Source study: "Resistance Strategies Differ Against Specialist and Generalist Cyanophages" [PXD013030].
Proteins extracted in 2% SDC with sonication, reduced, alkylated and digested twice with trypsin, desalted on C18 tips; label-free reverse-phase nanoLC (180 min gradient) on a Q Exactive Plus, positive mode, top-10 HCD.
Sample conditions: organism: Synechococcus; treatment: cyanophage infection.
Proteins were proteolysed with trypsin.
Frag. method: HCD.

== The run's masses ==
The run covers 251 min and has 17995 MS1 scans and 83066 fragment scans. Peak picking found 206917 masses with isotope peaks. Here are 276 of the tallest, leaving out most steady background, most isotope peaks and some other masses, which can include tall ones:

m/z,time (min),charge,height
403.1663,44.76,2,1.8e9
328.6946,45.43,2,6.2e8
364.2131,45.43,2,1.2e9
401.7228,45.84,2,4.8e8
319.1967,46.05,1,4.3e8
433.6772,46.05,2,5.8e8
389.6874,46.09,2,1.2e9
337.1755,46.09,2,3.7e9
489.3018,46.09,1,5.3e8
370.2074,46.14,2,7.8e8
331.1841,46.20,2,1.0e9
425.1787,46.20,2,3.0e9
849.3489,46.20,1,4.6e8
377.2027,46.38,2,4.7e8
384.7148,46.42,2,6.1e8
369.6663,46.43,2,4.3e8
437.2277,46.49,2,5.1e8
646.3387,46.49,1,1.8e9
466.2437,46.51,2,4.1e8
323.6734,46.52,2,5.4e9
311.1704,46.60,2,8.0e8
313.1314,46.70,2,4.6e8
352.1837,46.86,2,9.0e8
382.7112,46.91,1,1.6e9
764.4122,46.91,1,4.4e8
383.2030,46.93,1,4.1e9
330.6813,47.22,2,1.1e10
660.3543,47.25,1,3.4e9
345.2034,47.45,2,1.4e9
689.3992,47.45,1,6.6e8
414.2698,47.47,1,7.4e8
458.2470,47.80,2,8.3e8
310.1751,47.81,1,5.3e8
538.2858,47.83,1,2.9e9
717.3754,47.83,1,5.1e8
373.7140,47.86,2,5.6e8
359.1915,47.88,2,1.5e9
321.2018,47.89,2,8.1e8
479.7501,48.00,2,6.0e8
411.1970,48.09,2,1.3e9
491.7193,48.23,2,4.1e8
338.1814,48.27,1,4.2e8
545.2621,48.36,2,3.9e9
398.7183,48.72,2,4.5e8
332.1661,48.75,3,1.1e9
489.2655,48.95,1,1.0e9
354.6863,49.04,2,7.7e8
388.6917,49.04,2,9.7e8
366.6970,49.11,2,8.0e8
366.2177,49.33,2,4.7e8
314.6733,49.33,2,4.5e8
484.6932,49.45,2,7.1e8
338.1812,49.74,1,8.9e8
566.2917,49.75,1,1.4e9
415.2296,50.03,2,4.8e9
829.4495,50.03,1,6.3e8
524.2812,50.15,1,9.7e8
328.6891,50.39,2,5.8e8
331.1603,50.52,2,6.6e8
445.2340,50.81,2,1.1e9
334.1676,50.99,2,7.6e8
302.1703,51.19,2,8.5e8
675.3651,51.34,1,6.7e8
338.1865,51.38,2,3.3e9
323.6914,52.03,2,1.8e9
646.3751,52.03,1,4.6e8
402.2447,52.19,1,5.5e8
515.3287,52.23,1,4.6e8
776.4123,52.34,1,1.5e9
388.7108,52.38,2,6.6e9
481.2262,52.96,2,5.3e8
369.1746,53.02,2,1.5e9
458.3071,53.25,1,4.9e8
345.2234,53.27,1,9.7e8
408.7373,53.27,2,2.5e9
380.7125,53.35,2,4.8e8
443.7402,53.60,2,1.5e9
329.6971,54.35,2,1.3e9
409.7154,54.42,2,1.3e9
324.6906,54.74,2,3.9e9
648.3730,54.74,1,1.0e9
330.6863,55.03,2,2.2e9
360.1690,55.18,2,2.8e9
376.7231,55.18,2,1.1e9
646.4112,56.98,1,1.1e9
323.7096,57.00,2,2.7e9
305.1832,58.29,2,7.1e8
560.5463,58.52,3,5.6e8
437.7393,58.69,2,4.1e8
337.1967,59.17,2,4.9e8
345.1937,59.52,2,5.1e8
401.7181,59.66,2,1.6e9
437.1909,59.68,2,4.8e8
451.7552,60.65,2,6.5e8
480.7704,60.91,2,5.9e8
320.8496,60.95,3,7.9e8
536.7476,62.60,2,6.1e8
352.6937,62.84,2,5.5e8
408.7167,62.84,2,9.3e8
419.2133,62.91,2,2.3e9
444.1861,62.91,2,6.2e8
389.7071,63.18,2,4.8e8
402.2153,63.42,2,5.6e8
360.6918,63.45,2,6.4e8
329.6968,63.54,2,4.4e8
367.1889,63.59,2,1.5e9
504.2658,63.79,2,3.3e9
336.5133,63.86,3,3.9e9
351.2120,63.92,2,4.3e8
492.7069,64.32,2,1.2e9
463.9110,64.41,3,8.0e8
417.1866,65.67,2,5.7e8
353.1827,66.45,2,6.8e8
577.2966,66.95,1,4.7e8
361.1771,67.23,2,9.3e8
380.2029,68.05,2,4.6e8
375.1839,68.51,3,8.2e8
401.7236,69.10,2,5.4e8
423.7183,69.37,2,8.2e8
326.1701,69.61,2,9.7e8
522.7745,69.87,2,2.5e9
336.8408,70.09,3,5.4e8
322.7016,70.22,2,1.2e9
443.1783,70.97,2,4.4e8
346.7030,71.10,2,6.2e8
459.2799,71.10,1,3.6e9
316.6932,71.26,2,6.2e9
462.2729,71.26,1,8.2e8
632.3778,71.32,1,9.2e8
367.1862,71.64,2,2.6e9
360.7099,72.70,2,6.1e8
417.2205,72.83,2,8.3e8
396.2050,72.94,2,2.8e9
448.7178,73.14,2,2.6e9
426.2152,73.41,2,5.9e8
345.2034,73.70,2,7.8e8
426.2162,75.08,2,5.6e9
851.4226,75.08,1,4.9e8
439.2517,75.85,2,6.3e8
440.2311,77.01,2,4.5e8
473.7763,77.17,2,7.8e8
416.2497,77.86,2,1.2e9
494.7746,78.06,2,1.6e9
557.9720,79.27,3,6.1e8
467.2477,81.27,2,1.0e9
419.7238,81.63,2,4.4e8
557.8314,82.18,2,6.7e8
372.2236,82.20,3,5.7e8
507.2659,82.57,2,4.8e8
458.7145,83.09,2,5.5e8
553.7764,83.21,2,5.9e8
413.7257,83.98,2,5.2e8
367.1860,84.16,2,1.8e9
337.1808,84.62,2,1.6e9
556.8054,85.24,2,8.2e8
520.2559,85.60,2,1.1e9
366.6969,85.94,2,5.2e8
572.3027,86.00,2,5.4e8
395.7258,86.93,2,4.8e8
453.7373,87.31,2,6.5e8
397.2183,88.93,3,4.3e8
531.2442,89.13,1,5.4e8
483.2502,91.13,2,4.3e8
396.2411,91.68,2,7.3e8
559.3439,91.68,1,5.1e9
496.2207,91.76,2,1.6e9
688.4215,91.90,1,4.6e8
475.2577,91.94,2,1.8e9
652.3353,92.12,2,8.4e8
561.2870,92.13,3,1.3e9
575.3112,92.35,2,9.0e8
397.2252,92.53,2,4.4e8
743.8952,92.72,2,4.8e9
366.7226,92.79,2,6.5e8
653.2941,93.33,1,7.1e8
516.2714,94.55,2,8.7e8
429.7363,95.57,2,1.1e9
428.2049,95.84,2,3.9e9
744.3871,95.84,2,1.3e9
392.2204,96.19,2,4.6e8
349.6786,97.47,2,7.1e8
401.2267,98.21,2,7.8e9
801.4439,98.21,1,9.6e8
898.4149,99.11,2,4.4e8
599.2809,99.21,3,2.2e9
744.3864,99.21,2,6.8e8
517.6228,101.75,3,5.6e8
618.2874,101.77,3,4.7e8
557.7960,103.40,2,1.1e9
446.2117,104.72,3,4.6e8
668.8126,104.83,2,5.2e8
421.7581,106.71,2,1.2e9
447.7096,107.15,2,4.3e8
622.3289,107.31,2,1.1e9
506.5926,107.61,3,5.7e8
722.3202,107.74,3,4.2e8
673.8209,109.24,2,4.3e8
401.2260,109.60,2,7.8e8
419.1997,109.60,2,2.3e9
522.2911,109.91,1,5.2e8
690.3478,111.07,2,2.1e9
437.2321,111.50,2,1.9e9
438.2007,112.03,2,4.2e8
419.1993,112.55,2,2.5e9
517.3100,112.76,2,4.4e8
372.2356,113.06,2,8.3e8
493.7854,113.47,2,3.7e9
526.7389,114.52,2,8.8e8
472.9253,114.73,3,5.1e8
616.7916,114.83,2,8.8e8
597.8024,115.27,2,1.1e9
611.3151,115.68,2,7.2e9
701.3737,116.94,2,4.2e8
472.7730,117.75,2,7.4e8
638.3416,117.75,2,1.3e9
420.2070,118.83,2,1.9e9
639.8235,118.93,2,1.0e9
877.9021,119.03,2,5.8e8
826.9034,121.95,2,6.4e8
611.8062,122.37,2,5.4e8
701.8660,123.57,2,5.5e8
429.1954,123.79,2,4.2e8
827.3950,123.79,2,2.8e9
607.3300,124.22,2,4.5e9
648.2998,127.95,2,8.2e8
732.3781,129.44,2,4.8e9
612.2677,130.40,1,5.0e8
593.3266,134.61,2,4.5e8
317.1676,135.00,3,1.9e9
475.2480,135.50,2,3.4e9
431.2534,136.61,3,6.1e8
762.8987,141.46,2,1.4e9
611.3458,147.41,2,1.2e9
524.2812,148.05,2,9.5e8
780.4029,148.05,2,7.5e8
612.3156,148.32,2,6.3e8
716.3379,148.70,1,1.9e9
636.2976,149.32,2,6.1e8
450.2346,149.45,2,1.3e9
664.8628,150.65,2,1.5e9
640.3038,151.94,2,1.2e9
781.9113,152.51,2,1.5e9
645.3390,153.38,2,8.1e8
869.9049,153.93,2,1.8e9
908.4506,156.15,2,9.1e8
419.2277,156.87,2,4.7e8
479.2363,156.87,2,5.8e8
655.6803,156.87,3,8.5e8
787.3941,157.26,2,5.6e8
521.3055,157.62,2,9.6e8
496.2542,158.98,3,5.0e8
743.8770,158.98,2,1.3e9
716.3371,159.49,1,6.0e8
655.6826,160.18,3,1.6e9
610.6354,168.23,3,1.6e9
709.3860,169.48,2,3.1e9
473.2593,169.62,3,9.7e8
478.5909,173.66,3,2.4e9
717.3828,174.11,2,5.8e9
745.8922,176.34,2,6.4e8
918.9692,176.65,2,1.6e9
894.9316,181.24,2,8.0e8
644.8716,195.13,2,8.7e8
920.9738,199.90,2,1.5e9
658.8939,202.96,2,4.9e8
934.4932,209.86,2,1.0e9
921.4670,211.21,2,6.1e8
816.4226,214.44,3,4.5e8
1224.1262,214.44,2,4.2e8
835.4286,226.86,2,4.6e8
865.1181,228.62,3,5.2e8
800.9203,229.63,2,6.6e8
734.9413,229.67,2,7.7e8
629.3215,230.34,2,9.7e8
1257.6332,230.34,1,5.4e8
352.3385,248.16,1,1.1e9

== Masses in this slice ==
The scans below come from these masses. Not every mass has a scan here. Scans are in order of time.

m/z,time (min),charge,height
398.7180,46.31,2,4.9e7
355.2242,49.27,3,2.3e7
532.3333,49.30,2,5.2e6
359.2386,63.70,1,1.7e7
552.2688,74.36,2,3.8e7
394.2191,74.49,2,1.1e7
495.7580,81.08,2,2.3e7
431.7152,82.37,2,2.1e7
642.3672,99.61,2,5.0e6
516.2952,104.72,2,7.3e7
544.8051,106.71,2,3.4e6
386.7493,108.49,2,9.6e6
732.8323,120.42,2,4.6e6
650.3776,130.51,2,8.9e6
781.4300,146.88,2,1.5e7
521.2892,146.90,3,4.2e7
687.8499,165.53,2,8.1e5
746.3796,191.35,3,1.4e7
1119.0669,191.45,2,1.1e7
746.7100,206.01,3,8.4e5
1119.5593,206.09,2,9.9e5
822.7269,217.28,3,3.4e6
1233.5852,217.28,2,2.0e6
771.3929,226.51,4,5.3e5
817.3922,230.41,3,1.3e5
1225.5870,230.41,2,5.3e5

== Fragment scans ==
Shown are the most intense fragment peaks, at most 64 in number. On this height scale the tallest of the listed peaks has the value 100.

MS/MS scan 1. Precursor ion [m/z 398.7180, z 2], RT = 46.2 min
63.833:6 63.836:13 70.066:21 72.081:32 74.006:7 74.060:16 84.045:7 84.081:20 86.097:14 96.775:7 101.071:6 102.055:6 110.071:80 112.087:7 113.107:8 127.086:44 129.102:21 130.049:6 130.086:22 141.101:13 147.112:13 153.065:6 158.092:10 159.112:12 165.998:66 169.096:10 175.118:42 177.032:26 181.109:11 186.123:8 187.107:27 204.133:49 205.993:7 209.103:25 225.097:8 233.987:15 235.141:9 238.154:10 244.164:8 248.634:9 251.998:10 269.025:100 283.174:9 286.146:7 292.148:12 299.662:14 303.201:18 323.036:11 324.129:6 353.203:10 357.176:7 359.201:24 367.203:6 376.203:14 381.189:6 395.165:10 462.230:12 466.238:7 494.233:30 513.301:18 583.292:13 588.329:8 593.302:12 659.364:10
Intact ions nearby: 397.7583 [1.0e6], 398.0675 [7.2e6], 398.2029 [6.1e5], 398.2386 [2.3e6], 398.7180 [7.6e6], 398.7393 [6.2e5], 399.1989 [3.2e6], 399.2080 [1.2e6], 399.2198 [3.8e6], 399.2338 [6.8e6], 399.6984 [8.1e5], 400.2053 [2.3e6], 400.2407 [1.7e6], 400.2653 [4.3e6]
Ions assigned: none
Rank 1: not identified

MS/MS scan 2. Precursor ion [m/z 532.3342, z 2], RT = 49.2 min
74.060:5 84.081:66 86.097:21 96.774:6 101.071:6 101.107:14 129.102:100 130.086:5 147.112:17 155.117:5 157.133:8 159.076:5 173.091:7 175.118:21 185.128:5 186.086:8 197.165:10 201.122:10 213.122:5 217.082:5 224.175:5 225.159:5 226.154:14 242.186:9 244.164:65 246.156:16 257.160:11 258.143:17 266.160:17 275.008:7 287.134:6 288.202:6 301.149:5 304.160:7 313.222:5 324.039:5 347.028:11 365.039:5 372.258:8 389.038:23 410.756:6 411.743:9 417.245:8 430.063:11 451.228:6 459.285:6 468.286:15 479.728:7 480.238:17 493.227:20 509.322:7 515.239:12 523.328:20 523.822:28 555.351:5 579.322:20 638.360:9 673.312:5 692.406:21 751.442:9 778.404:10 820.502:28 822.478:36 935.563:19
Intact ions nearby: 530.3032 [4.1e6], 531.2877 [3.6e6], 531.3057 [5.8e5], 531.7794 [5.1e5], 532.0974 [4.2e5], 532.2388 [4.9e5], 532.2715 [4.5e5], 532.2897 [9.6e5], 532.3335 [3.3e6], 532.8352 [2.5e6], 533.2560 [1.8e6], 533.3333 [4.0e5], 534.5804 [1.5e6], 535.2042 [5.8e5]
Ions assigned:
147.112  y1 +K
244.164  y2 +P
372.258  y3 +K
509.322  y4 +H
638.360  y5 +E
751.442  y6 +L
822.478  y7 +A
411.743  y7 2+
935.563  y8 +L
468.286  y8 2+
242.186  b2 +KL
313.222  b3 +A
555.351  b5 +LE
692.406  b6 +H
820.502  b7 +K
410.756  b7 2+
459.285  b8 2+ +P
129.102  y1-H2O
130.086  y1-NH3
226.154  y2-H2O
224.175  b2-H2O
225.159  b2-NH3
101.107  a1
523.328  p-H2O 2+
523.822  p-NH3 2+
157.133  int LA-CO
185.128  int LA
266.160  int HK
451.228  int ALEH
84.081  imm K-NH3
86.097  imm L/I
Rank 1: KLALEHKPK - 0.99

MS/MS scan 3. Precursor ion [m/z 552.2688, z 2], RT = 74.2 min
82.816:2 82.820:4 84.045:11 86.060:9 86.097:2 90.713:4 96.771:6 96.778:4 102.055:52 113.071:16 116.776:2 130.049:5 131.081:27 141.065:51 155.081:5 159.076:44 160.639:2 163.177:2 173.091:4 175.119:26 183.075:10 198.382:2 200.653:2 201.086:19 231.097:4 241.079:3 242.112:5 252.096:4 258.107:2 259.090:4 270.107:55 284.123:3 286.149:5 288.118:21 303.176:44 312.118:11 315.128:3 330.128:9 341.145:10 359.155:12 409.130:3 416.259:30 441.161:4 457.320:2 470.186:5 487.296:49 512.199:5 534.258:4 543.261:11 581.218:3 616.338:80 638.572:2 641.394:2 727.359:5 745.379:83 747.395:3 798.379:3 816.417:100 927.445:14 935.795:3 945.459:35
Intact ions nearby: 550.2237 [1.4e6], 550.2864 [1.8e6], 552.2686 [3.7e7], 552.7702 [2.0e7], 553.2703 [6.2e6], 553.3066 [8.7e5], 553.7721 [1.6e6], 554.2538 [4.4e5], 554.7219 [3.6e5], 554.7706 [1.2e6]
Ions assigned:
175.119  y1 +R
303.176  y2 +Q
416.259  y3 +I
487.296  y4 +A
616.338  y5 +E
745.379  y6 +E
816.417  y7 +A
945.459  y8 +E
159.076  b2 +GT
288.118  b3 +E
359.155  b4 +A
286.149  y2-NH3
927.445  y8-H2O
141.065  b2-H2O
270.107  b3-H2O
341.145  b4-H2O
470.186  b5-H2O
131.081  a2
543.261  p-H2O 2+
173.091  int EA-CO
183.075  int EA-H2O
201.086  int EA
231.097  int TE
241.079  int EE-H2O
259.090  int EE
312.118  int EAE-H2O
330.128  int EAE
84.045  imm E-H2O
86.097  imm L/I
102.055  imm E
Rank 1: GTEAEEAIQR - 0.99

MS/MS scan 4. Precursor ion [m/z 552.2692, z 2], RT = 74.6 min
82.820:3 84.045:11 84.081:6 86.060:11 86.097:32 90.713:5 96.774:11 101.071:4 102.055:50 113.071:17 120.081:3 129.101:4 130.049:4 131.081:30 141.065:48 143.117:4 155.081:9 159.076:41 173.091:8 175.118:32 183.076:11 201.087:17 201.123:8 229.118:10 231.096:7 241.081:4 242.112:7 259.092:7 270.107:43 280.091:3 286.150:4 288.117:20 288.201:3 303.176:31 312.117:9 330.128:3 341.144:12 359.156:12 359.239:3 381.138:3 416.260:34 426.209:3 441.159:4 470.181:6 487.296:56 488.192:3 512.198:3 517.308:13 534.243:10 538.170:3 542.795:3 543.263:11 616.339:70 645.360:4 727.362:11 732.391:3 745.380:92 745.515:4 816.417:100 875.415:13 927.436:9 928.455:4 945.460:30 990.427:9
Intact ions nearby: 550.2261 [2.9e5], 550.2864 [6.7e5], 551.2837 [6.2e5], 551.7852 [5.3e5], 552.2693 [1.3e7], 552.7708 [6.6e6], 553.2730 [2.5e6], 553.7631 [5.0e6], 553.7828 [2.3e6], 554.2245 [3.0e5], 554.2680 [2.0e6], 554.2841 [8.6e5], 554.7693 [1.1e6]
Same precursor as scan 3 and at about the same time. Shared peaks include scan 3's y1, y2, y3, y4, y5, y6, y7 and y8.
Ions assigned:
175.118  y1 +R
303.176  y2 +Q
416.260  y3 +I
487.296  y4 +A
616.339  y5 +E
745.380  y6 +E
816.417  y7 +A
945.460  y8 +E
159.076  b2 +GT
288.117  b3 +E
359.156  b4 +A
488.192  b5 +E
286.150  y2-NH3
141.065  b2-H2O
270.107  b3-H2O
341.144  b4-H2O
470.181  b5-H2O
131.081  a2
543.263  p-H2O 2+
173.091  int EA-CO
183.076  int EA-H2O
201.087  int EA
231.096  int TE
241.081  int EE-H2O
259.092  int EE
312.117  int EAE-H2O
330.128  int EAE
84.045  imm E-H2O
86.097  imm L/I
101.071  imm Q
102.055  imm E
Rank 1: GTEAEEAIQR - 0.99

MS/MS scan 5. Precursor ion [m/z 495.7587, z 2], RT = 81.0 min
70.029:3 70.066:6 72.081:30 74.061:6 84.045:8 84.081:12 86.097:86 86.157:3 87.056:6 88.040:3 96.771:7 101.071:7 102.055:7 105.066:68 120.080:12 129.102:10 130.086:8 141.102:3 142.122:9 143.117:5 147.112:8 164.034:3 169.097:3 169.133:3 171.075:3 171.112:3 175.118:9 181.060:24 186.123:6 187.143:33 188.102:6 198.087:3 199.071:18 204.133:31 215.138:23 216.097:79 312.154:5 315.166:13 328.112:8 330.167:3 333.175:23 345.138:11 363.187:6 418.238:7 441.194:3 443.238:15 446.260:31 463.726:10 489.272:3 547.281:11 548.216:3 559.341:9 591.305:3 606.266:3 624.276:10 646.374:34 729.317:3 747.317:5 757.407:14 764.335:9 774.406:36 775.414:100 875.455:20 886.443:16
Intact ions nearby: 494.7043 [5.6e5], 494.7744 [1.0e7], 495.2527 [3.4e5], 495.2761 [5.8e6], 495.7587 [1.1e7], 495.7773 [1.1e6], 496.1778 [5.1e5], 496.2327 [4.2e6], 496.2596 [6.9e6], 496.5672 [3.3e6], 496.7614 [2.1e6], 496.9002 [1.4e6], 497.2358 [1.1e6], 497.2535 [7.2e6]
Ions assigned:
147.112  y1 +K
333.175  y2 +E[Carbamidomethyl]
446.260  y3 +I
559.341  y4 +L
775.414  y6 +TD
216.097  b2 +QS
129.102  y1-H2O
130.086  y1-NH3
315.166  y2-H2O
757.407  y6-H2O
198.087  b2-H2O
199.071  b2-NH3
101.071  a1
188.102  a2
312.154  int TDL-H2O
330.167  int TDL
74.061  imm T
84.045  imm Q-NH3
84.081  imm K-NH3
86.097  imm L/I
88.040  imm D
Rank 1: QSTDLIE[Carbamidomethyl]K - 0.45 or SQTDLIE[Carbamidomethyl]K - 0.30
Two adjacent residues could be the other way round.

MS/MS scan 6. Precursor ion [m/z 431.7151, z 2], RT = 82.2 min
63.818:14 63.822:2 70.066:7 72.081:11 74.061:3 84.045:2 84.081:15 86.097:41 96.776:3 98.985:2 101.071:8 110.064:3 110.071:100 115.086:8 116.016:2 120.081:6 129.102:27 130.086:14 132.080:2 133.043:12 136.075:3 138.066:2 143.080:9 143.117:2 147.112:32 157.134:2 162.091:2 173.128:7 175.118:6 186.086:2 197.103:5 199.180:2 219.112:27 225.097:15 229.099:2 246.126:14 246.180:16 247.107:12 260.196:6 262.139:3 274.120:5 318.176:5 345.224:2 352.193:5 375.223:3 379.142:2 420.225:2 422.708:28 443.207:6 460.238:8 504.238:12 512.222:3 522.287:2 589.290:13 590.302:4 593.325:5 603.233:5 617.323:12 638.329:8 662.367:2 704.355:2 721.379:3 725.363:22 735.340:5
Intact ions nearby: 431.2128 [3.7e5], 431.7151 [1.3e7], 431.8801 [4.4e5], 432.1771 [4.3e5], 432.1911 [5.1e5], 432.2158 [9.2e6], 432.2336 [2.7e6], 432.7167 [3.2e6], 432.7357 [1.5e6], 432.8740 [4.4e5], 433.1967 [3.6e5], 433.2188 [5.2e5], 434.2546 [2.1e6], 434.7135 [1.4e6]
Ions assigned:
147.112  y1 +K
260.196  y2 +L
420.225  y3 +C[Carbamidomethyl]
638.329  y5 +AF
725.363  y6 +S
225.097  b2 +HS
443.207  b4 +AF
603.233  b5 +C[Carbamidomethyl]
129.102  y1-H2O
130.086  y1-NH3
197.103  a2
422.708  p-H2O 2+
219.112  int AF
246.126  int C[Carbamidomethyl]L-CO
274.120  int C[Carbamidomethyl]L
379.142  int AFC[Carbamidomethyl]
84.081  imm K-NH3
86.097  imm L/I
110.071  imm H
120.081  imm F
133.043  imm C(cam)
Rank 1: HSAFC[Carbamidomethyl]LK - 0.95

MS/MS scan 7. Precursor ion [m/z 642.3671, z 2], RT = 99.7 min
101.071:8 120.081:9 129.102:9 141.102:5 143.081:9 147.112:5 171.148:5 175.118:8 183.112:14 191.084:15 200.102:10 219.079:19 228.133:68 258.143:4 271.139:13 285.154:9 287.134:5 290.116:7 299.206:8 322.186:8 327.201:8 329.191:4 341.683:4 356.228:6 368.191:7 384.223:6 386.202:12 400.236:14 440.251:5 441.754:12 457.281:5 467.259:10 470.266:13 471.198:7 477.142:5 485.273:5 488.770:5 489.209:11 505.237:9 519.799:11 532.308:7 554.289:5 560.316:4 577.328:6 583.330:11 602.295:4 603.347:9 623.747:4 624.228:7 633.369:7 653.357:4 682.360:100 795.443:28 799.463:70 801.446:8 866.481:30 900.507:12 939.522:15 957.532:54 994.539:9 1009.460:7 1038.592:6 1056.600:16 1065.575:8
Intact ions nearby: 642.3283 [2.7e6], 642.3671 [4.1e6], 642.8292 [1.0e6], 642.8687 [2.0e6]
Ions assigned:
147.112  y1 +K
532.308  y5
603.347  y6 +A
799.463  y8 +PV
400.236  y8 2+
900.507  y9 +T
957.532  y10 +G
1056.600  y11 +V
228.133  b3 +GAV
327.201  b4 +V
384.223  b5 +G
485.273  b6 +T
129.102  y1-H2O
356.228  y3-H2O
441.754  y9-H2O 2+
939.522  y10-H2O
470.266  y10-H2O 2+
1038.592  y11-H2O
519.799  y11-H2O 2+
467.259  b6-H2O
101.071  a2
299.206  a4
200.102  int AQ
258.143  int VGT
287.134  int SAQ
386.202  int SAQV
554.289  int PVASAQ
Rank 1: GAVVGTPVASAQVK - 0.99

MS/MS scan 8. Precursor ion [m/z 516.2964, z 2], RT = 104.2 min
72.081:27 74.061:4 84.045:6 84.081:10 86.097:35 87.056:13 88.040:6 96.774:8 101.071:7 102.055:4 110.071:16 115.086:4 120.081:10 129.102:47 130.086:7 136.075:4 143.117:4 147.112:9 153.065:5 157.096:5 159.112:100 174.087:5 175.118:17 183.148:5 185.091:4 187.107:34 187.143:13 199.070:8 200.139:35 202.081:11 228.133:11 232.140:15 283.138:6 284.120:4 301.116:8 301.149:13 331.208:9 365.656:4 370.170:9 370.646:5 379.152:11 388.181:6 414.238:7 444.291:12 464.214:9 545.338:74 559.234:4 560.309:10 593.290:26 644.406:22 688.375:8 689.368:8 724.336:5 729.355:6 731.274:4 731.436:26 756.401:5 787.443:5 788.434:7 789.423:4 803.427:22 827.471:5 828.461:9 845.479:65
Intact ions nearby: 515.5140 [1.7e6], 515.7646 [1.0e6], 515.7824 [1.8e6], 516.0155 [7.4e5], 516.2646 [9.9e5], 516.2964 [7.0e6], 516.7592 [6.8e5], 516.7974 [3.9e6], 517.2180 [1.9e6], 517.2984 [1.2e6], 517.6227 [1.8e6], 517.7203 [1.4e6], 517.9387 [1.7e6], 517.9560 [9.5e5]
Ions assigned:
175.118  y1 +R
232.140  y2 +G
331.208  y3 +V
444.291  y4 +L
545.338  y5 +T
644.406  y6 +V
731.436  y7 +S
845.479  y8 +N
187.107  b2 +SV
301.149  b3 +N
388.181  b4 +S
827.471  y8-H2O
828.461  y8-NH3
414.238  y8-H2O 2+
283.138  b3-H2O
284.120  b3-NH3
370.170  b4-H2O
159.112  a2
129.102  int VG-CO
157.096  int VG
174.087  int NS-CO
202.081  int NS
72.081  imm V
74.061  imm T
86.097  imm L/I
87.056  imm N
Rank 1: SVNSVTLVGR - 0.99

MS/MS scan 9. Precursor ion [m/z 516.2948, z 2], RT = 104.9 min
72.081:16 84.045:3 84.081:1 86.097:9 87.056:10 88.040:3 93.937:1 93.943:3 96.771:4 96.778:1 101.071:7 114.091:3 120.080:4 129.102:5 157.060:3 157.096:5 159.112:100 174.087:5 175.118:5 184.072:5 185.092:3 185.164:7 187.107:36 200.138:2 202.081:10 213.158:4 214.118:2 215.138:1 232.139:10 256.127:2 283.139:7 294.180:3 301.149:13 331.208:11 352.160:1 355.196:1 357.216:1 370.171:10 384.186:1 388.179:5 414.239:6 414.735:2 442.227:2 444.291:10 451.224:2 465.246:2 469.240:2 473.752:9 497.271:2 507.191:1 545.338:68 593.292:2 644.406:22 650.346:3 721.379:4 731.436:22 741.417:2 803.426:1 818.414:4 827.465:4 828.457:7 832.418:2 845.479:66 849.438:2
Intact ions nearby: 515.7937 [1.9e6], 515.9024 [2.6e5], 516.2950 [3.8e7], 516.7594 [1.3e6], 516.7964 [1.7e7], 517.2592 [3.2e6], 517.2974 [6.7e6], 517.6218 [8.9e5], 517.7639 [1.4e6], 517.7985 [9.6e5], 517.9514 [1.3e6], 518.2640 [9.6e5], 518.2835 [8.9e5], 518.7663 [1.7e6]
The same precursor as scan 8. Recurring here: scan 8's y1, y2, y3, y4, y5, y6, y7 and y8.
Ions assigned:
175.118  y1 +R
232.139  y2 +G
331.208  y3 +V
444.291  y4 +L
545.338  y5 +T
644.406  y6 +V
731.436  y7 +S
845.479  y8 +N
187.107  b2 +SV
301.149  b3 +N
388.179  b4 +S
357.216  y7-H2O 2+
827.465  y8-H2O
828.457  y8-NH3
414.239  y8-H2O 2+
414.735  y8-NH3 2+
283.139  b3-H2O
370.171  b4-H2O
469.240  b5-H2O
159.112  a2
129.102  int VG-CO
157.096  int VG
174.087  int NS-CO
184.072  int NS-H2O
185.164  int LV-CO
202.081  int NS
213.158  int LV
214.118  int VN
215.138  int TL
72.081  imm V
86.097  imm L/I
87.056  imm N
Rank 1: SVNSVTLVGR - 0.99

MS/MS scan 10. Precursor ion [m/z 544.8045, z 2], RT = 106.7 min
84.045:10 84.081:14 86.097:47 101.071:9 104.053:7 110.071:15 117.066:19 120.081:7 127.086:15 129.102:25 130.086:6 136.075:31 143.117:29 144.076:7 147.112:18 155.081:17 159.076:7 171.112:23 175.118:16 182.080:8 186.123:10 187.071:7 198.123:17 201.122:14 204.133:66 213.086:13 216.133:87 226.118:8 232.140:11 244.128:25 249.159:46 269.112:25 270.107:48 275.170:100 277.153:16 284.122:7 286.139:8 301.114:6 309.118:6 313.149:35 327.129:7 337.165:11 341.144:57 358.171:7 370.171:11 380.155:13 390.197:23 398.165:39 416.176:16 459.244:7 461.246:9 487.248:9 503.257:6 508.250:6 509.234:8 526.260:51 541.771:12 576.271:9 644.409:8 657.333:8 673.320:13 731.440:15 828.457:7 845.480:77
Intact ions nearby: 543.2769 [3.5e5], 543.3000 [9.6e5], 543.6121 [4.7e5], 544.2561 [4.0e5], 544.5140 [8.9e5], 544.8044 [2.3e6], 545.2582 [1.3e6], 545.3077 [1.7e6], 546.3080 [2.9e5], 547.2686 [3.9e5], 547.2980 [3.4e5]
Against scan 8, the neutral mass is about 57.02 Da heavier. Shared peaks include scan 8's y1, y2, y6, y7 and y8. Moved by the same mass: scan 8's b2 to 244.128, b3 to 358.171.
Ions assigned:
175.118  y1 +R
232.140  y2 +G
644.409  y6
731.440  y7 +S
845.480  y8 +N
244.128  b2 +[Carbamidomethyl]-SV
358.171  b3 +N
828.457  y8-NH3
226.118  b2-H2O
341.144  b3-NH3
526.260  b5-H2O
117.066  a1
216.133  a2
86.097  imm L/I
Rank 1: [Carbamidomethyl]-SVNSVTLVGR - 0.60

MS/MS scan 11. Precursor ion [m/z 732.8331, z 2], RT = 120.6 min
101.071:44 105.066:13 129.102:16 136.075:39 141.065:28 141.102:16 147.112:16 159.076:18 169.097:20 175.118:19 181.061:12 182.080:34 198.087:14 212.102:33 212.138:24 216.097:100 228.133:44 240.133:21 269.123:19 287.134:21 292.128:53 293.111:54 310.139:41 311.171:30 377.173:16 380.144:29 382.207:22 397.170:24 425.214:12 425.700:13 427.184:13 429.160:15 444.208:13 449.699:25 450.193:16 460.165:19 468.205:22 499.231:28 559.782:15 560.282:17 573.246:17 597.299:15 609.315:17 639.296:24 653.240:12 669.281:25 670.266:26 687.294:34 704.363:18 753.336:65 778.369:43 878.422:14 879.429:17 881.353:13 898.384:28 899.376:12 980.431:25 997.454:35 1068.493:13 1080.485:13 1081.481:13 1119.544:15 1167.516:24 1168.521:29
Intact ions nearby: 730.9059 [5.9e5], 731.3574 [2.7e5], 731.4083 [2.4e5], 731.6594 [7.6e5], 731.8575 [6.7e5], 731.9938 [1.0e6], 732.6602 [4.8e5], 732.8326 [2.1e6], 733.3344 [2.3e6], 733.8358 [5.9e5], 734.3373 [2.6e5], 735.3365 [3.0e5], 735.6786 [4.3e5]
Ions assigned:
182.080  y1 +Y
310.139  y2 +Q
397.170  y3 +S
468.205  y4 +A
778.369  y7 +PNV
228.133  b2 +LN
444.208  b4 +TD
573.246  b5 +E
687.294  b6 +N
898.384  b8 +PN
997.454  b9 +V
1068.493  b10 +A
292.128  y2-H2O
293.111  y2-NH3
380.144  y3-NH3
450.193  y4-H2O
311.171  b3-H2O
427.184  b4-NH3
669.281  b6-H2O
670.266  b6-NH3
881.353  b8-NH3
980.431  b9-NH3
269.123  int ASQ-H2O
287.134  int ASQ
382.207  int PNVA
425.214  int NPNV
460.165  int NTDE
597.299  int PNVASQ
101.071  imm Q
136.075  imm Y
Rank 1: LNTDENPNVASQY - 0.99

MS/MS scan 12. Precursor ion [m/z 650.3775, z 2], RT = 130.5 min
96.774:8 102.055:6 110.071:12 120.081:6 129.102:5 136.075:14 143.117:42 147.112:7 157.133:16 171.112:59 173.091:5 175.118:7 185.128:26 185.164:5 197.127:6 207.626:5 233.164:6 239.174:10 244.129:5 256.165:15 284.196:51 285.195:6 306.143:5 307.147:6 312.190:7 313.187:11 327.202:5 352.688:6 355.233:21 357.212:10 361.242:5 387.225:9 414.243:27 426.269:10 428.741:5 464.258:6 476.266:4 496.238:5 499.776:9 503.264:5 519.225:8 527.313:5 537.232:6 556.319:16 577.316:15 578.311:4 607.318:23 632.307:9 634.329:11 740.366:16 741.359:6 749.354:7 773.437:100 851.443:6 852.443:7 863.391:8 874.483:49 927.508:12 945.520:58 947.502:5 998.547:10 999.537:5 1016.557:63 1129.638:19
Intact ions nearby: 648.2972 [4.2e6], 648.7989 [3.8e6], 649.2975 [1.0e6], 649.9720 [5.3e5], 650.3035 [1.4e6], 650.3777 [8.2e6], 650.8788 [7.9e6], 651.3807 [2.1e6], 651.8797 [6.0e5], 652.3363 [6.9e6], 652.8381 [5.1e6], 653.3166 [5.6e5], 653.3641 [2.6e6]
Ions assigned:
147.112  y1 +K
361.242  y3 +TI
476.266  y4 +D
577.316  y5 +T
773.437  y7 +PV
387.225  y7 2+
874.483  y8 +T
945.520  y9 +A
1016.557  y10 +A
1129.638  y11 +I
171.112  b2 +AV
284.196  b3 +I
355.233  b4 +A
426.269  b5 +A
527.313  b6 +T
129.102  y1-H2O
428.741  y8-H2O 2+
927.508  y9-H2O
464.258  y9-H2O 2+
998.547  y10-H2O
999.537  y10-NH3
499.776  y10-H2O 2+
556.319  y11-H2O 2+
143.117  a2
157.133  int IA-CO
173.091  int AT
185.128  int IA
197.127  int PV
244.129  int AAT
256.165  int IAA
357.212  int IAAT
Rank 1: AVIAATPVTDTIK - 0.99

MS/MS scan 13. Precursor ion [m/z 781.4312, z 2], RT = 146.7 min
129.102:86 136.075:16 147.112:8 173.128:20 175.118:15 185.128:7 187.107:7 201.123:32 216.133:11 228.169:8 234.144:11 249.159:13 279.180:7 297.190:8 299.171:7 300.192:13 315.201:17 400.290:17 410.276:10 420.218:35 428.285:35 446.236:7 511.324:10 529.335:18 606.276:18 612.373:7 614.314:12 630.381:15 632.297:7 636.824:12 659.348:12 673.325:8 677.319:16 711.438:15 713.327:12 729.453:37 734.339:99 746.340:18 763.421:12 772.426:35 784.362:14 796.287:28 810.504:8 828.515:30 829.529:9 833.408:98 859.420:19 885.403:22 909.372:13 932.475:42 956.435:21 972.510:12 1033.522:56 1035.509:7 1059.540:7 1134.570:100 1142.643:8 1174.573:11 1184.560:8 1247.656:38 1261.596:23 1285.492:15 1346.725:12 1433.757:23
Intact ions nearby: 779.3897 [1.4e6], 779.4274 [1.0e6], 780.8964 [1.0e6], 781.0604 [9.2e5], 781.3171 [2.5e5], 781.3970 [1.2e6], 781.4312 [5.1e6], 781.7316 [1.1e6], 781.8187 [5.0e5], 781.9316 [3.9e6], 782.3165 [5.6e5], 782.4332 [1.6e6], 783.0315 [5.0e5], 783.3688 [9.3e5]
Ions assigned:
175.118  y1 +R
420.218  y4 +SAS
606.276  y6 +AD
677.319  y7 +A
734.339  y8 +G
833.408  y9 +V
932.475  y10 +V
1033.522  y11 +T
1134.570  y12 +T
1247.656  y13 +I
1346.725  y14 +V
1433.757  y15 +S
216.133  b2 +KS
315.201  b3 +V
428.285  b4 +I
529.335  b5 +T
630.381  b6 +T
729.453  b7 +V
828.515  b8 +V
1142.643  b12
297.190  b3-H2O
410.276  b4-H2O
511.324  b5-H2O
612.373  b6-H2O
711.438  b7-H2O
810.504  b8-H2O
400.290  a4
772.426  p-H2O 2+
173.128  int TV-CO
187.107  int SV
201.123  int TV
299.171  int VGAA
300.192  int SVI
Rank 1: KSVITTVVGAADSASR - 0.99

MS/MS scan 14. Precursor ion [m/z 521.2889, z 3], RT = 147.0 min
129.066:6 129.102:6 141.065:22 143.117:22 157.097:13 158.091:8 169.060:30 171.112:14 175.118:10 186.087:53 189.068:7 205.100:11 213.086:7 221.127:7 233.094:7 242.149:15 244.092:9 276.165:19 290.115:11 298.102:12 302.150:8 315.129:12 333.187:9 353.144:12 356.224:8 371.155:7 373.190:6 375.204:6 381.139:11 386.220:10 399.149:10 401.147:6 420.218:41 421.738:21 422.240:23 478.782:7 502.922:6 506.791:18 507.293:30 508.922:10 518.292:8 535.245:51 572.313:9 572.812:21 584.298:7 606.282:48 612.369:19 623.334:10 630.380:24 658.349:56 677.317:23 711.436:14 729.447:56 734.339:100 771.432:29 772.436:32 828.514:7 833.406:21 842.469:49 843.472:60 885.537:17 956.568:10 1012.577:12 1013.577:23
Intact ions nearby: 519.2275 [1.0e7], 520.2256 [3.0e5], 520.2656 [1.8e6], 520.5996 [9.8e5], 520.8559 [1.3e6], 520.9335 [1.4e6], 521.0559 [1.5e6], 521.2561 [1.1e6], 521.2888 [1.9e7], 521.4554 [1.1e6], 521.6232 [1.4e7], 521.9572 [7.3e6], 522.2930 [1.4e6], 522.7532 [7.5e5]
The same neutral mass as scan 13, in a different charge state and at about the same time. The peaks in common include scan 13's b7, b8, y1, y4, y6, y7, y8 and y9.
Ions assigned:
175.118  y1 +R
333.187  y3 +AS
420.218  y4 +S
535.245  y5 +D
606.282  y6 +A
677.317  y7 +A
734.339  y8 +G
833.406  y9 +V
630.380  b6
729.447  b7 +V
828.514  b8 +V
885.537  b9 +G
956.568  b10 +A
158.091  y1-NH3
612.369  b6-H2O
711.436  b7-H2O
356.224  b7-H2O 2+
315.129  int GAAD
Rank 1: KSVITTVVGAADSASR - 0.99

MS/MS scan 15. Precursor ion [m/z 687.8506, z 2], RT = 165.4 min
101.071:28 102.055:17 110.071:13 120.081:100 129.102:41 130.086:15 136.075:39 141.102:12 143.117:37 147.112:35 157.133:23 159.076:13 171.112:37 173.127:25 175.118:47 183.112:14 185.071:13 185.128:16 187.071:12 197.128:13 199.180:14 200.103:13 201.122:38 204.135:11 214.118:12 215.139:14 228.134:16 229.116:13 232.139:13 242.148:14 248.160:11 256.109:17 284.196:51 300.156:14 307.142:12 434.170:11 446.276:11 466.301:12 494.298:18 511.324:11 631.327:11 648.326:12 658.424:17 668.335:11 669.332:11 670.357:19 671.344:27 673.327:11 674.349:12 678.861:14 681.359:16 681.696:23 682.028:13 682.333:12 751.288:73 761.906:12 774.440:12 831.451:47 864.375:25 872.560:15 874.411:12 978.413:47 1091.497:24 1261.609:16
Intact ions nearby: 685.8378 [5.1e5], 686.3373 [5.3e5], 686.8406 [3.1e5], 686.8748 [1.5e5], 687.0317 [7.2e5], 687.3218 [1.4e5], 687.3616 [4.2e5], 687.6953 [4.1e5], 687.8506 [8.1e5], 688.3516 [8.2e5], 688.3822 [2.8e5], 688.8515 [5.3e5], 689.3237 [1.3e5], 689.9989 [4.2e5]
Ions assigned:
147.112  y1 +K
307.142  y2 +C[Carbamidomethyl]
751.288  y6
864.375  y7 +I
978.413  y8 +N
1091.497  y9 +L
1261.609  y11 +GL
171.112  b2 +IG
284.196  b3 +L
511.324  b5 +LN
129.102  y1-H2O
130.086  y1-NH3
494.298  b5-NH3
143.117  a2
300.156  int IGE
102.055  imm E
Rank 1: IGLLNIGEEEC[Carbamidomethyl]K - 0.99

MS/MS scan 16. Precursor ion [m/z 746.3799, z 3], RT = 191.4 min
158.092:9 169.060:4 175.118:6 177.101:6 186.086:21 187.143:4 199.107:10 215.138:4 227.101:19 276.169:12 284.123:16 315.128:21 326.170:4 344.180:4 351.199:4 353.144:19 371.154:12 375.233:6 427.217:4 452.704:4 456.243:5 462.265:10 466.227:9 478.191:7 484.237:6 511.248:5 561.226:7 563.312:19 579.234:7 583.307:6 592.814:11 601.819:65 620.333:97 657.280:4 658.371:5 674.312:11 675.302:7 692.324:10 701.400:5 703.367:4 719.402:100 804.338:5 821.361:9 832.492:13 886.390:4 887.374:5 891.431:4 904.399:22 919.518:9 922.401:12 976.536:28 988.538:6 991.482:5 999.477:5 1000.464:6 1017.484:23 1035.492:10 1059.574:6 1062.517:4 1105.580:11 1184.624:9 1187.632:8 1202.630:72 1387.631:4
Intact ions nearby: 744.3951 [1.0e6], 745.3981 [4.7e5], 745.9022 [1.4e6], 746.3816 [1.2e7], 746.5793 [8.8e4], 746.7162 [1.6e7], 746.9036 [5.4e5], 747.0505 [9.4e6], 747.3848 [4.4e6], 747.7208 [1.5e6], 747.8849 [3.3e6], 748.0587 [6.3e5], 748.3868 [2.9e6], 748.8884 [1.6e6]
Ions assigned:
175.118  y1 +R
375.233  y3 +SL
462.265  y4 +S
563.312  y5 +T
620.333  y6 +G
719.402  y7 +V
832.492  y8 +I
919.518  y9 +S
976.536  y10 +G
1105.580  y11 +E
1202.630  y12 +P
601.819  y12 2+
186.086  b2 +NA
315.128  b3 +E
478.191  b4 +Y
579.234  b5 +T
692.324  b6 +L
821.361  b7 +E
1035.492  b9 +TL
351.199  y7-H2O 2+
1184.624  y12-H2O
592.814  y12-H2O 2+
169.060  b2-NH3
561.226  b5-H2O
674.312  b6-H2O
804.338  b7-NH3
904.399  b8-H2O
1017.484  b9-H2O
1387.631  b13-H2O
158.092  a2
187.143  int TL-CO
199.107  int PE-CO
215.138  int TL
227.101  int PE
284.123  int PEG
326.170  int TLE-H2O
344.180  int TLE
371.154  int PEGS
484.237  int PEGSI
583.307  int PEGSIV
Rank 1: NAEYTLETLPEGSIVGTSSLR - 0.99

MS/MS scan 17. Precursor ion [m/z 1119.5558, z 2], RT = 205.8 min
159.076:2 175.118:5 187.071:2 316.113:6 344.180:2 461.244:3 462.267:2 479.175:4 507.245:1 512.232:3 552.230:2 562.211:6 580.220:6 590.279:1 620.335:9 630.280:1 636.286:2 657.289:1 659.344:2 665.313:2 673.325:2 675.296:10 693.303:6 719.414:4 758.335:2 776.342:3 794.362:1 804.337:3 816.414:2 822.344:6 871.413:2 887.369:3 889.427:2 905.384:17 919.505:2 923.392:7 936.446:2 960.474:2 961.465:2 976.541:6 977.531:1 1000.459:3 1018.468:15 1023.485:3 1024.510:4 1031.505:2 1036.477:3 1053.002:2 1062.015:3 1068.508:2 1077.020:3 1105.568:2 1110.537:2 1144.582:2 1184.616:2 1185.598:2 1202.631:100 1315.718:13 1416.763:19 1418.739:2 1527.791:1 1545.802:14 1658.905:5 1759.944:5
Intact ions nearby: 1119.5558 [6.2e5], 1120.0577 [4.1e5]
Relative to scan 16, this peptide measures about 0.98 Da heavier. The peaks in common include scan 16's y1, y4, y6, y7, y9, y10, y11 and y12. Moved by the same mass: that scan's b2 to 187.071, b3 to 316.113, b4 to 479.175, b5 to 580.220, b6 to 693.303.
Ions assigned:
175.118  y1 +R
462.267  y4 +SSL
620.335  y6 +GT
719.414  y7 +V
919.505  y9 +SI
976.541  y10 +G
1105.568  y11 +E
1202.631  y12 +P
1315.718  y13 +L
1416.763  y14 +T
1545.802  y15 +E
1658.905  y16 +L
1759.944  y17 +T
187.071  b2 +N[Deamidated]A
316.113  b3 +E
479.175  b4 +Y
580.220  b5 +T
693.303  b6 +L
822.344  b7 +E
923.392  b8 +T
1036.477  b9 +L
1184.616  y12-H2O
1185.598  y12-NH3
1527.791  y15-H2O
562.211  b5-H2O
675.296  b6-H2O
804.337  b7-H2O
905.384  b8-H2O
1018.468  b9-H2O
159.076  a2
552.230  a5
665.313  a6
1110.537  p-H2O 2+
344.180  int TLE
507.245  int EYTL
Rank 1: N[Deamidated]AEYTLETLPEGSIVGTSSLR - 0.99

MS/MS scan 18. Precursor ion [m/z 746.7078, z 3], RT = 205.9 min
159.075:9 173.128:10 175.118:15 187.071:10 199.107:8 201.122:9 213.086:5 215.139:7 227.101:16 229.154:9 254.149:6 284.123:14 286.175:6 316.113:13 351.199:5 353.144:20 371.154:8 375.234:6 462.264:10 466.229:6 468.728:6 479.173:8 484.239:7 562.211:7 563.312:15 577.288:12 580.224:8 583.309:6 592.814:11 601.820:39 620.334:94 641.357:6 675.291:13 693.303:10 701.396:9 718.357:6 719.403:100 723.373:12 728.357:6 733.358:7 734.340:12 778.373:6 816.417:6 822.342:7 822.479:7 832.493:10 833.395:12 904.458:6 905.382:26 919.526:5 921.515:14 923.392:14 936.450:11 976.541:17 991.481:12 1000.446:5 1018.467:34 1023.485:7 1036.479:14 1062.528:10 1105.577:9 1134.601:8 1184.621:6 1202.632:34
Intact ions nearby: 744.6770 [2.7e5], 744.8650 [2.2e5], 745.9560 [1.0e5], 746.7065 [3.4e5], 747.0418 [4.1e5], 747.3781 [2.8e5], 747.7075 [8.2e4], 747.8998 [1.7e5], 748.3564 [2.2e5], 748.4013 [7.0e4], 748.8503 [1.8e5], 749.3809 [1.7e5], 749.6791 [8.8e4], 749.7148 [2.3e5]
Same neutral mass as scan 17, at another charge and at about the same time. The peaks in common include that scan's y1, y4, y6, y7, y9, y10, y11 and y12.
Ions assigned:
175.118  y1 +R
375.234  y3 +SL
462.264  y4 +S
563.312  y5 +T
620.334  y6 +G
719.403  y7 +V
832.493  y8 +I
919.526  y9 +S
976.541  y10 +G
1105.577  y11 +E
1202.632  y12 +P
601.820  y12 2+
187.071  b2 +N[Deamidated]A
316.113  b3 +E
479.173  b4 +Y
580.224  b5 +T
693.303  b6 +L
822.342  b7 +E
923.392  b8 +T
1036.479  b9 +L
701.396  y7-H2O
351.199  y7-H2O 2+
1184.621  y12-H2O
592.814  y12-H2O 2+
562.211  b5-H2O
675.291  b6-H2O
905.382  b8-H2O
1018.467  b9-H2O
159.075  a2
173.128  int SI-CO
199.107  int PE-CO
201.122  int SI
215.139  int TL
227.101  int PE
284.123  int PEG
371.154  int PEGS
484.239  int PEGSI
583.309  int PEGSIV
Rank 1: N[Deamidated]AEYTLETLPEGSIVGTSSLR - 0.98

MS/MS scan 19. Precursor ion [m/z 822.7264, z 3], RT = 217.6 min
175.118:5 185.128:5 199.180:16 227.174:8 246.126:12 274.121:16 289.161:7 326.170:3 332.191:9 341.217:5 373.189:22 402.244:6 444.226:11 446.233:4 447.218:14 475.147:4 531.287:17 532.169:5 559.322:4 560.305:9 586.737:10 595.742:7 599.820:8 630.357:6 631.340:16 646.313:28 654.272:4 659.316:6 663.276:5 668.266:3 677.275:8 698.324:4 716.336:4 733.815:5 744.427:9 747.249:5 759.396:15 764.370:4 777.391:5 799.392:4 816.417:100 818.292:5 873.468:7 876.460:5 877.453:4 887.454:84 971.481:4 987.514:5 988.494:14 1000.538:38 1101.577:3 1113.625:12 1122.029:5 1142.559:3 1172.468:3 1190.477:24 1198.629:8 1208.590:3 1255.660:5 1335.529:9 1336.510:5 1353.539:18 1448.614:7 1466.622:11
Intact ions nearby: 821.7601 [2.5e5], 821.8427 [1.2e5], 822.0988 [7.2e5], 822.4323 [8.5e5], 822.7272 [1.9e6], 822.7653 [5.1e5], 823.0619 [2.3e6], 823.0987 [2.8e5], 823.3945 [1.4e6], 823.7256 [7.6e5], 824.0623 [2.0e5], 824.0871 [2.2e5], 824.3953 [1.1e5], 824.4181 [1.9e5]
Ions assigned:
175.118  y1 +R
289.161  y2 +N
402.244  y3 +I
531.287  y4 +E
646.313  y5 +D
759.396  y6 +L
816.417  y7 +G
887.454  y8 +A
1000.538  y9 +I
1113.625  y10 +L
274.121  b2 +C[Carbamidomethyl]L
373.189  b3 +V
444.226  b4 +A
659.316  b7 +GGT
716.336  b8 +G
1190.477  b12
1353.539  b13 +Y
1466.622  b14 +L
799.392  y7-NH3
698.324  b8-H2O
1172.468  b12-H2O
1335.529  b13-H2O
1448.614  b14-H2O
246.126  a2
185.128  int IA
199.180  int LI-CO
227.174  int LI
341.217  int LVAG
475.147  int PM[Oxidation]DD
Rank 1: C[Carbamidomethyl]LVAGGTGPM[Oxidation]DDYLIAGLDEINR - 0.95 or C[Carbamidomethyl]LVAGGTGP[Oxidation]MDDYLIAGLDEINR - 0.05
The fragments leave the site open.

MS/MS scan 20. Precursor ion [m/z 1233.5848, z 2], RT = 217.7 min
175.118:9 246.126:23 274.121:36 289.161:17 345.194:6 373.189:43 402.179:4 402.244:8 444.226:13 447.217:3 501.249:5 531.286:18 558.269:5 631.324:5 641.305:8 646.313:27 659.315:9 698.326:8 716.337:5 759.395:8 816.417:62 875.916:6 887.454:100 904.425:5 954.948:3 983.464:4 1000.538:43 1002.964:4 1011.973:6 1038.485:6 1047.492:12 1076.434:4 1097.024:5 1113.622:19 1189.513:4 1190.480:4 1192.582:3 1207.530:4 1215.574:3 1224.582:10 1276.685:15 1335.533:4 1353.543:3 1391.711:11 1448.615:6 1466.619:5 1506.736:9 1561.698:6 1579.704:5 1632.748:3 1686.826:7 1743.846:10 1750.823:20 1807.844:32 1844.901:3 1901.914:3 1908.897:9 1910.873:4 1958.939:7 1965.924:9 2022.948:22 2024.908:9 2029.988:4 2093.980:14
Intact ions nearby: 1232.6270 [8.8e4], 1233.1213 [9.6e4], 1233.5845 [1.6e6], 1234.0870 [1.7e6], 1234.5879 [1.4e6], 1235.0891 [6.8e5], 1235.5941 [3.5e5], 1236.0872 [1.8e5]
Same neutral mass as scan 19, at another charge and at about the same time. The peaks in common include scan 19's y3, y4, y5, y6, y7, y8, y9 and y10.
Ions assigned:
175.118  y1 +R
289.161  y2 +N
402.244  y3 +I
531.286  y4 +E
646.313  y5 +D
759.395  y6 +L
816.417  y7 +G
887.454  y8 +A
1000.538  y9 +I
1113.622  y10 +L
1276.685  y11 +Y
1391.711  y12 +D
1506.736  y13 +D
1750.823  y15 +PM[Oxidation]
875.916  y15 2+
1807.844  y16 +G
904.425  y16 2+
1908.897  y17 +T
954.948  y17 2+
1965.924  y18 +G
983.464  y18 2+
2022.948  y19 +G
1011.973  y19 2+
2093.980  y20 +A
1047.492  y20 2+
1097.024  y21 2+ +V
274.121  b2 +C[Carbamidomethyl]L
373.189  b3 +V
444.226  b4 +A
501.249  b5 +G
558.269  b6 +G
659.315  b7 +T
716.337  b8 +G
1190.480  b12
1353.543  b13 +Y
1466.619  b14 +L
1579.704  b15 +I
1686.826  y15-CH4SO
1743.846  y16-CH4SO
1844.901  y17-CH4SO
1901.914  y18-CH4SO
1958.939  y19-CH4SO
1002.964  y19-H2O 2+
1038.485  y20-H2O 2+
641.305  b7-H2O
698.326  b8-H2O
1335.533  b13-H2O
1448.615  b14-H2O
1561.698  b15-H2O
246.126  a2
345.194  a3
631.324  a7
1224.582  p-H2O 2+
Rank 1: C[Carbamidomethyl]LVAGGTGPM[Oxidation]DDYLIAGLDEINR - 0.95 or C[Carbamidomethyl]LVAGGTGP[Oxidation]MDDYLIAGLDEINR - 0.05
The fragments leave the site open.

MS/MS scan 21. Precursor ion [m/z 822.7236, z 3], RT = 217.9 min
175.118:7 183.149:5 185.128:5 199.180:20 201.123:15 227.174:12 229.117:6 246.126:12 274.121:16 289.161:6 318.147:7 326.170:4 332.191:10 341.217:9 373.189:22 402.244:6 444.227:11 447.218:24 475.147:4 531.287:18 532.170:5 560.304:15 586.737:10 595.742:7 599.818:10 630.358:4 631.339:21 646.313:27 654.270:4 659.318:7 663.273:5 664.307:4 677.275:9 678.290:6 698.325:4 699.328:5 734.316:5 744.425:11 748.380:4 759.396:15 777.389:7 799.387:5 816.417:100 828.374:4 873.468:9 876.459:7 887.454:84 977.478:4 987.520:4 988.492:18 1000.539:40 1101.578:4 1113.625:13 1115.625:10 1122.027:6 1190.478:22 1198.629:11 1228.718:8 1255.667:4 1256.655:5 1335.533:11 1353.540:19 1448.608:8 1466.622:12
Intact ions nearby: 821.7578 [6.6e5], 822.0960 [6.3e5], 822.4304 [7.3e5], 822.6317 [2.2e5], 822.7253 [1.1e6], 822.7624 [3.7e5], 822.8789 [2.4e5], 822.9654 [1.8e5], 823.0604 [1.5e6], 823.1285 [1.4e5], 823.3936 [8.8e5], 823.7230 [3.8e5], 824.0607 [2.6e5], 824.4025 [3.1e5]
Same neutral mass as scan 20, in a different charge state and at about the same time. The peaks in common include scan 20's y3, y4, y5, y6, y7, y8, y9 and y10.
Ions assigned:
175.118  y1 +R
289.161  y2 +N
402.244  y3 +I
531.287  y4 +E
646.313  y5 +D
759.396  y6 +L
816.417  y7 +G
887.454  y8 +A
1000.539  y9 +I
1113.625  y10 +L
274.121  b2 +C[Carbamidomethyl]L
373.189  b3 +V
444.227  b4 +A
659.318  b7 +GGT
1190.478  b12
1353.540  b13 +Y
1466.622  b14 +L
799.387  y7-NH3
698.325  b8-H2O
1335.533  b13-H2O
1448.608  b14-H2O
246.126  a2
185.128  int IA
199.180  int LI-CO
201.123  int LD-CO
227.174  int LI
229.117  int LD
341.217  int LVAG
475.147  int PM[Oxidation]DD
Rank 1: C[Carbamidomethyl]LVAGGTGPM[Oxidation]DDYLIAGLDEINR - 0.90 or C[Carbamidomethyl]LVAGGTGP[Oxidation]MDDYLIAGLDEINR - 0.05
The fragments leave the site open.

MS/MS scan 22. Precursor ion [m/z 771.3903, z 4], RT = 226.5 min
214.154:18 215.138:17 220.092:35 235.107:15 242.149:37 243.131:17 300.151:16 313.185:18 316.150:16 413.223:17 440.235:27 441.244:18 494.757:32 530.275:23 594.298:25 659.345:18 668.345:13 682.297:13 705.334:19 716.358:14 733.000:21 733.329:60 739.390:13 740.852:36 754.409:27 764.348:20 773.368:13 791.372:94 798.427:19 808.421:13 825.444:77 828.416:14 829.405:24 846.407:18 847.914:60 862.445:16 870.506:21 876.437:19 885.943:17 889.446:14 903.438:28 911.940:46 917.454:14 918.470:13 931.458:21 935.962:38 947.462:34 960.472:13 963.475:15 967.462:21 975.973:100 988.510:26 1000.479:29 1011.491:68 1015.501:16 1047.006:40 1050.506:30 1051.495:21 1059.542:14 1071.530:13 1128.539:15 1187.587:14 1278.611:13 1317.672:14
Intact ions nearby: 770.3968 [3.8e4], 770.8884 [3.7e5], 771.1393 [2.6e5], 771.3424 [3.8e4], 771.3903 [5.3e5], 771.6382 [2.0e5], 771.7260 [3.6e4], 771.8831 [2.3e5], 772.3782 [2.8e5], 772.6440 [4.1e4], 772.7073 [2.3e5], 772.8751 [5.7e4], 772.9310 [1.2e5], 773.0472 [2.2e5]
Ions assigned:
440.235  y3 +QHR
668.345  y5 +LD
739.390  y6 +A
876.437  y7 +H
963.475  y8 +S
1050.506  y9 +S
1278.611  y11 +EV
705.334  y12 2+ +M
740.852  y13 2+ +A
791.372  y14 2+ +T
847.914  y15 2+ +L
911.940  y16 2+ +Q
947.462  y17 2+ +A
975.973  y18 2+ +G
1011.491  y19 2+ +A
1047.006  y20 2+ +A
1128.539  y21 2+ +Y
242.149  b2 +LQ
313.185  b3 +A
441.244  b4 +Q
754.409  b7 +LAE
825.444  b8 +A
988.510  b9 +Y
1059.542  b10 +A
1187.587  b12 +AG
903.438  y16-NH3 2+
967.462  y18-NH3 2+
808.421  b8-NH3
214.154  a2
215.138  int LT
235.107  int AY
316.150  int EVS
Rank 1: LQAQLAEAYAAGAQLTAMEVSSHALDQHR via the M+2 peak - 0.99

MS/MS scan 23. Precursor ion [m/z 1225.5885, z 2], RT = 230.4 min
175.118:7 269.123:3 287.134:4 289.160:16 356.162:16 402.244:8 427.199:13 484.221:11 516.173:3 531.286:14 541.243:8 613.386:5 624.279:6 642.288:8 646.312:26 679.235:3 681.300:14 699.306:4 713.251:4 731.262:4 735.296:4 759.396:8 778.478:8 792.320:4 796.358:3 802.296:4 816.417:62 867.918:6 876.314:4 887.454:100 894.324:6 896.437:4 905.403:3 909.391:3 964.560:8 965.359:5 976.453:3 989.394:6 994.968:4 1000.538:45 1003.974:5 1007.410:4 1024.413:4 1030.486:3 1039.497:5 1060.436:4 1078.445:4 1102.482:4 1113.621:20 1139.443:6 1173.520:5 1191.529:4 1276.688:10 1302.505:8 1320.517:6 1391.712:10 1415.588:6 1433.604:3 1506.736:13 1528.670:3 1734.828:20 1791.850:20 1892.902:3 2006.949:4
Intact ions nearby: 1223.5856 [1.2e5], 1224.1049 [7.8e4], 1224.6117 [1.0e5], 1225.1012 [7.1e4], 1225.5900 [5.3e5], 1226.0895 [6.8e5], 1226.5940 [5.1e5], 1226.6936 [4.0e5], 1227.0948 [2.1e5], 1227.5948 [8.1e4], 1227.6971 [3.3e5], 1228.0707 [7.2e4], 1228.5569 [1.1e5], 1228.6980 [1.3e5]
Relative to scan 21, this peptide measures about 15.99 Da lighter. Shared peaks include that scan's y3, y4, y5, y6, y7, y8, y9 and y10.
Ions assigned:
175.118  y1 +R
289.160  y2 +N
402.244  y3 +I
531.286  y4 +E
646.312  y5 +D
759.396  y6 +L
816.417  y7 +G
887.454  y8 +A
1000.538  y9 +I
1113.621  y10 +L
1276.688  y11 +Y
1391.712  y12 +D
1506.736  y13 +D
1734.828  y15 +PM
867.918  y15 2+
1791.850  y16 +G
896.437  y16 2+
1892.902  y17 +T
2006.949  y19 +GG
1003.974  y19 2+
1039.497  y20 2+ +A
994.968  y19-H2O 2+
1030.486  y20-H2O 2+
287.134  int AGGT
735.296  int PMDDYL
Rank 1: C[Carbamidomethyl]LVAGGTGPMDDYLIAGLDEINR - 0.99

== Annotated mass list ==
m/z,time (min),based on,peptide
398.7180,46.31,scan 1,unlabelled
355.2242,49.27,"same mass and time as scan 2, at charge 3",KLALEHKPK
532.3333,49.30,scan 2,KLALEHKPK
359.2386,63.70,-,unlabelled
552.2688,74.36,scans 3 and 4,GTEAEEAIQR
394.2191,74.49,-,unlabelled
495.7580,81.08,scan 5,QSTDLIE[Carbamidomethyl]K (only a guess)
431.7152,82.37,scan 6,HSAFC[Carbamidomethyl]LK
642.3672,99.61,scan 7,GAVVGTPVASAQVK
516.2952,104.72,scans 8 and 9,SVNSVTLVGR
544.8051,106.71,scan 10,[Carbamidomethyl]-SVNSVTLVGR (uncertain)
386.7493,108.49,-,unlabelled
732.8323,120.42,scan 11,LNTDENPNVASQY
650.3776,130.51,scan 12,AVIAATPVTDTIK
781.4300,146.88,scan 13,KSVITTVVGAADSASR
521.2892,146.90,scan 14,KSVITTVVGAADSASR
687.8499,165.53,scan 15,IGLLNIGEEEC[Carbamidomethyl]K
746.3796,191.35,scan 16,NAEYTLETLPEGSIVGTSSLR
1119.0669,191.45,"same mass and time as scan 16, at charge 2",NAEYTLETLPEGSIVGTSSLR
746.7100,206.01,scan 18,N[Deamidated]AEYTLETLPEGSIVGTSSLR
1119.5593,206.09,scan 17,N[Deamidated]AEYTLETLPEGSIVGTSSLR
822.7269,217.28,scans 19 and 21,C[Carbamidomethyl]LVAGGTGPM[Oxidation]DDYLIAGLDEINR (site uncertain)
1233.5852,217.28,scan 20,C[Carbamidomethyl]LVAGGTGPM[Oxidation]DDYLIAGLDEINR (site uncertain)
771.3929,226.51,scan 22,LQAQLAEAYAAGAQLTAMEVSSHALDQHR via the M+2 peak
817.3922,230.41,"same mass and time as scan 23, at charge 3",C[Carbamidomethyl]LVAGGTGPMDDYLIAGLDEINR
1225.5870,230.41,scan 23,C[Carbamidomethyl]LVAGGTGPMDDYLIAGLDEINR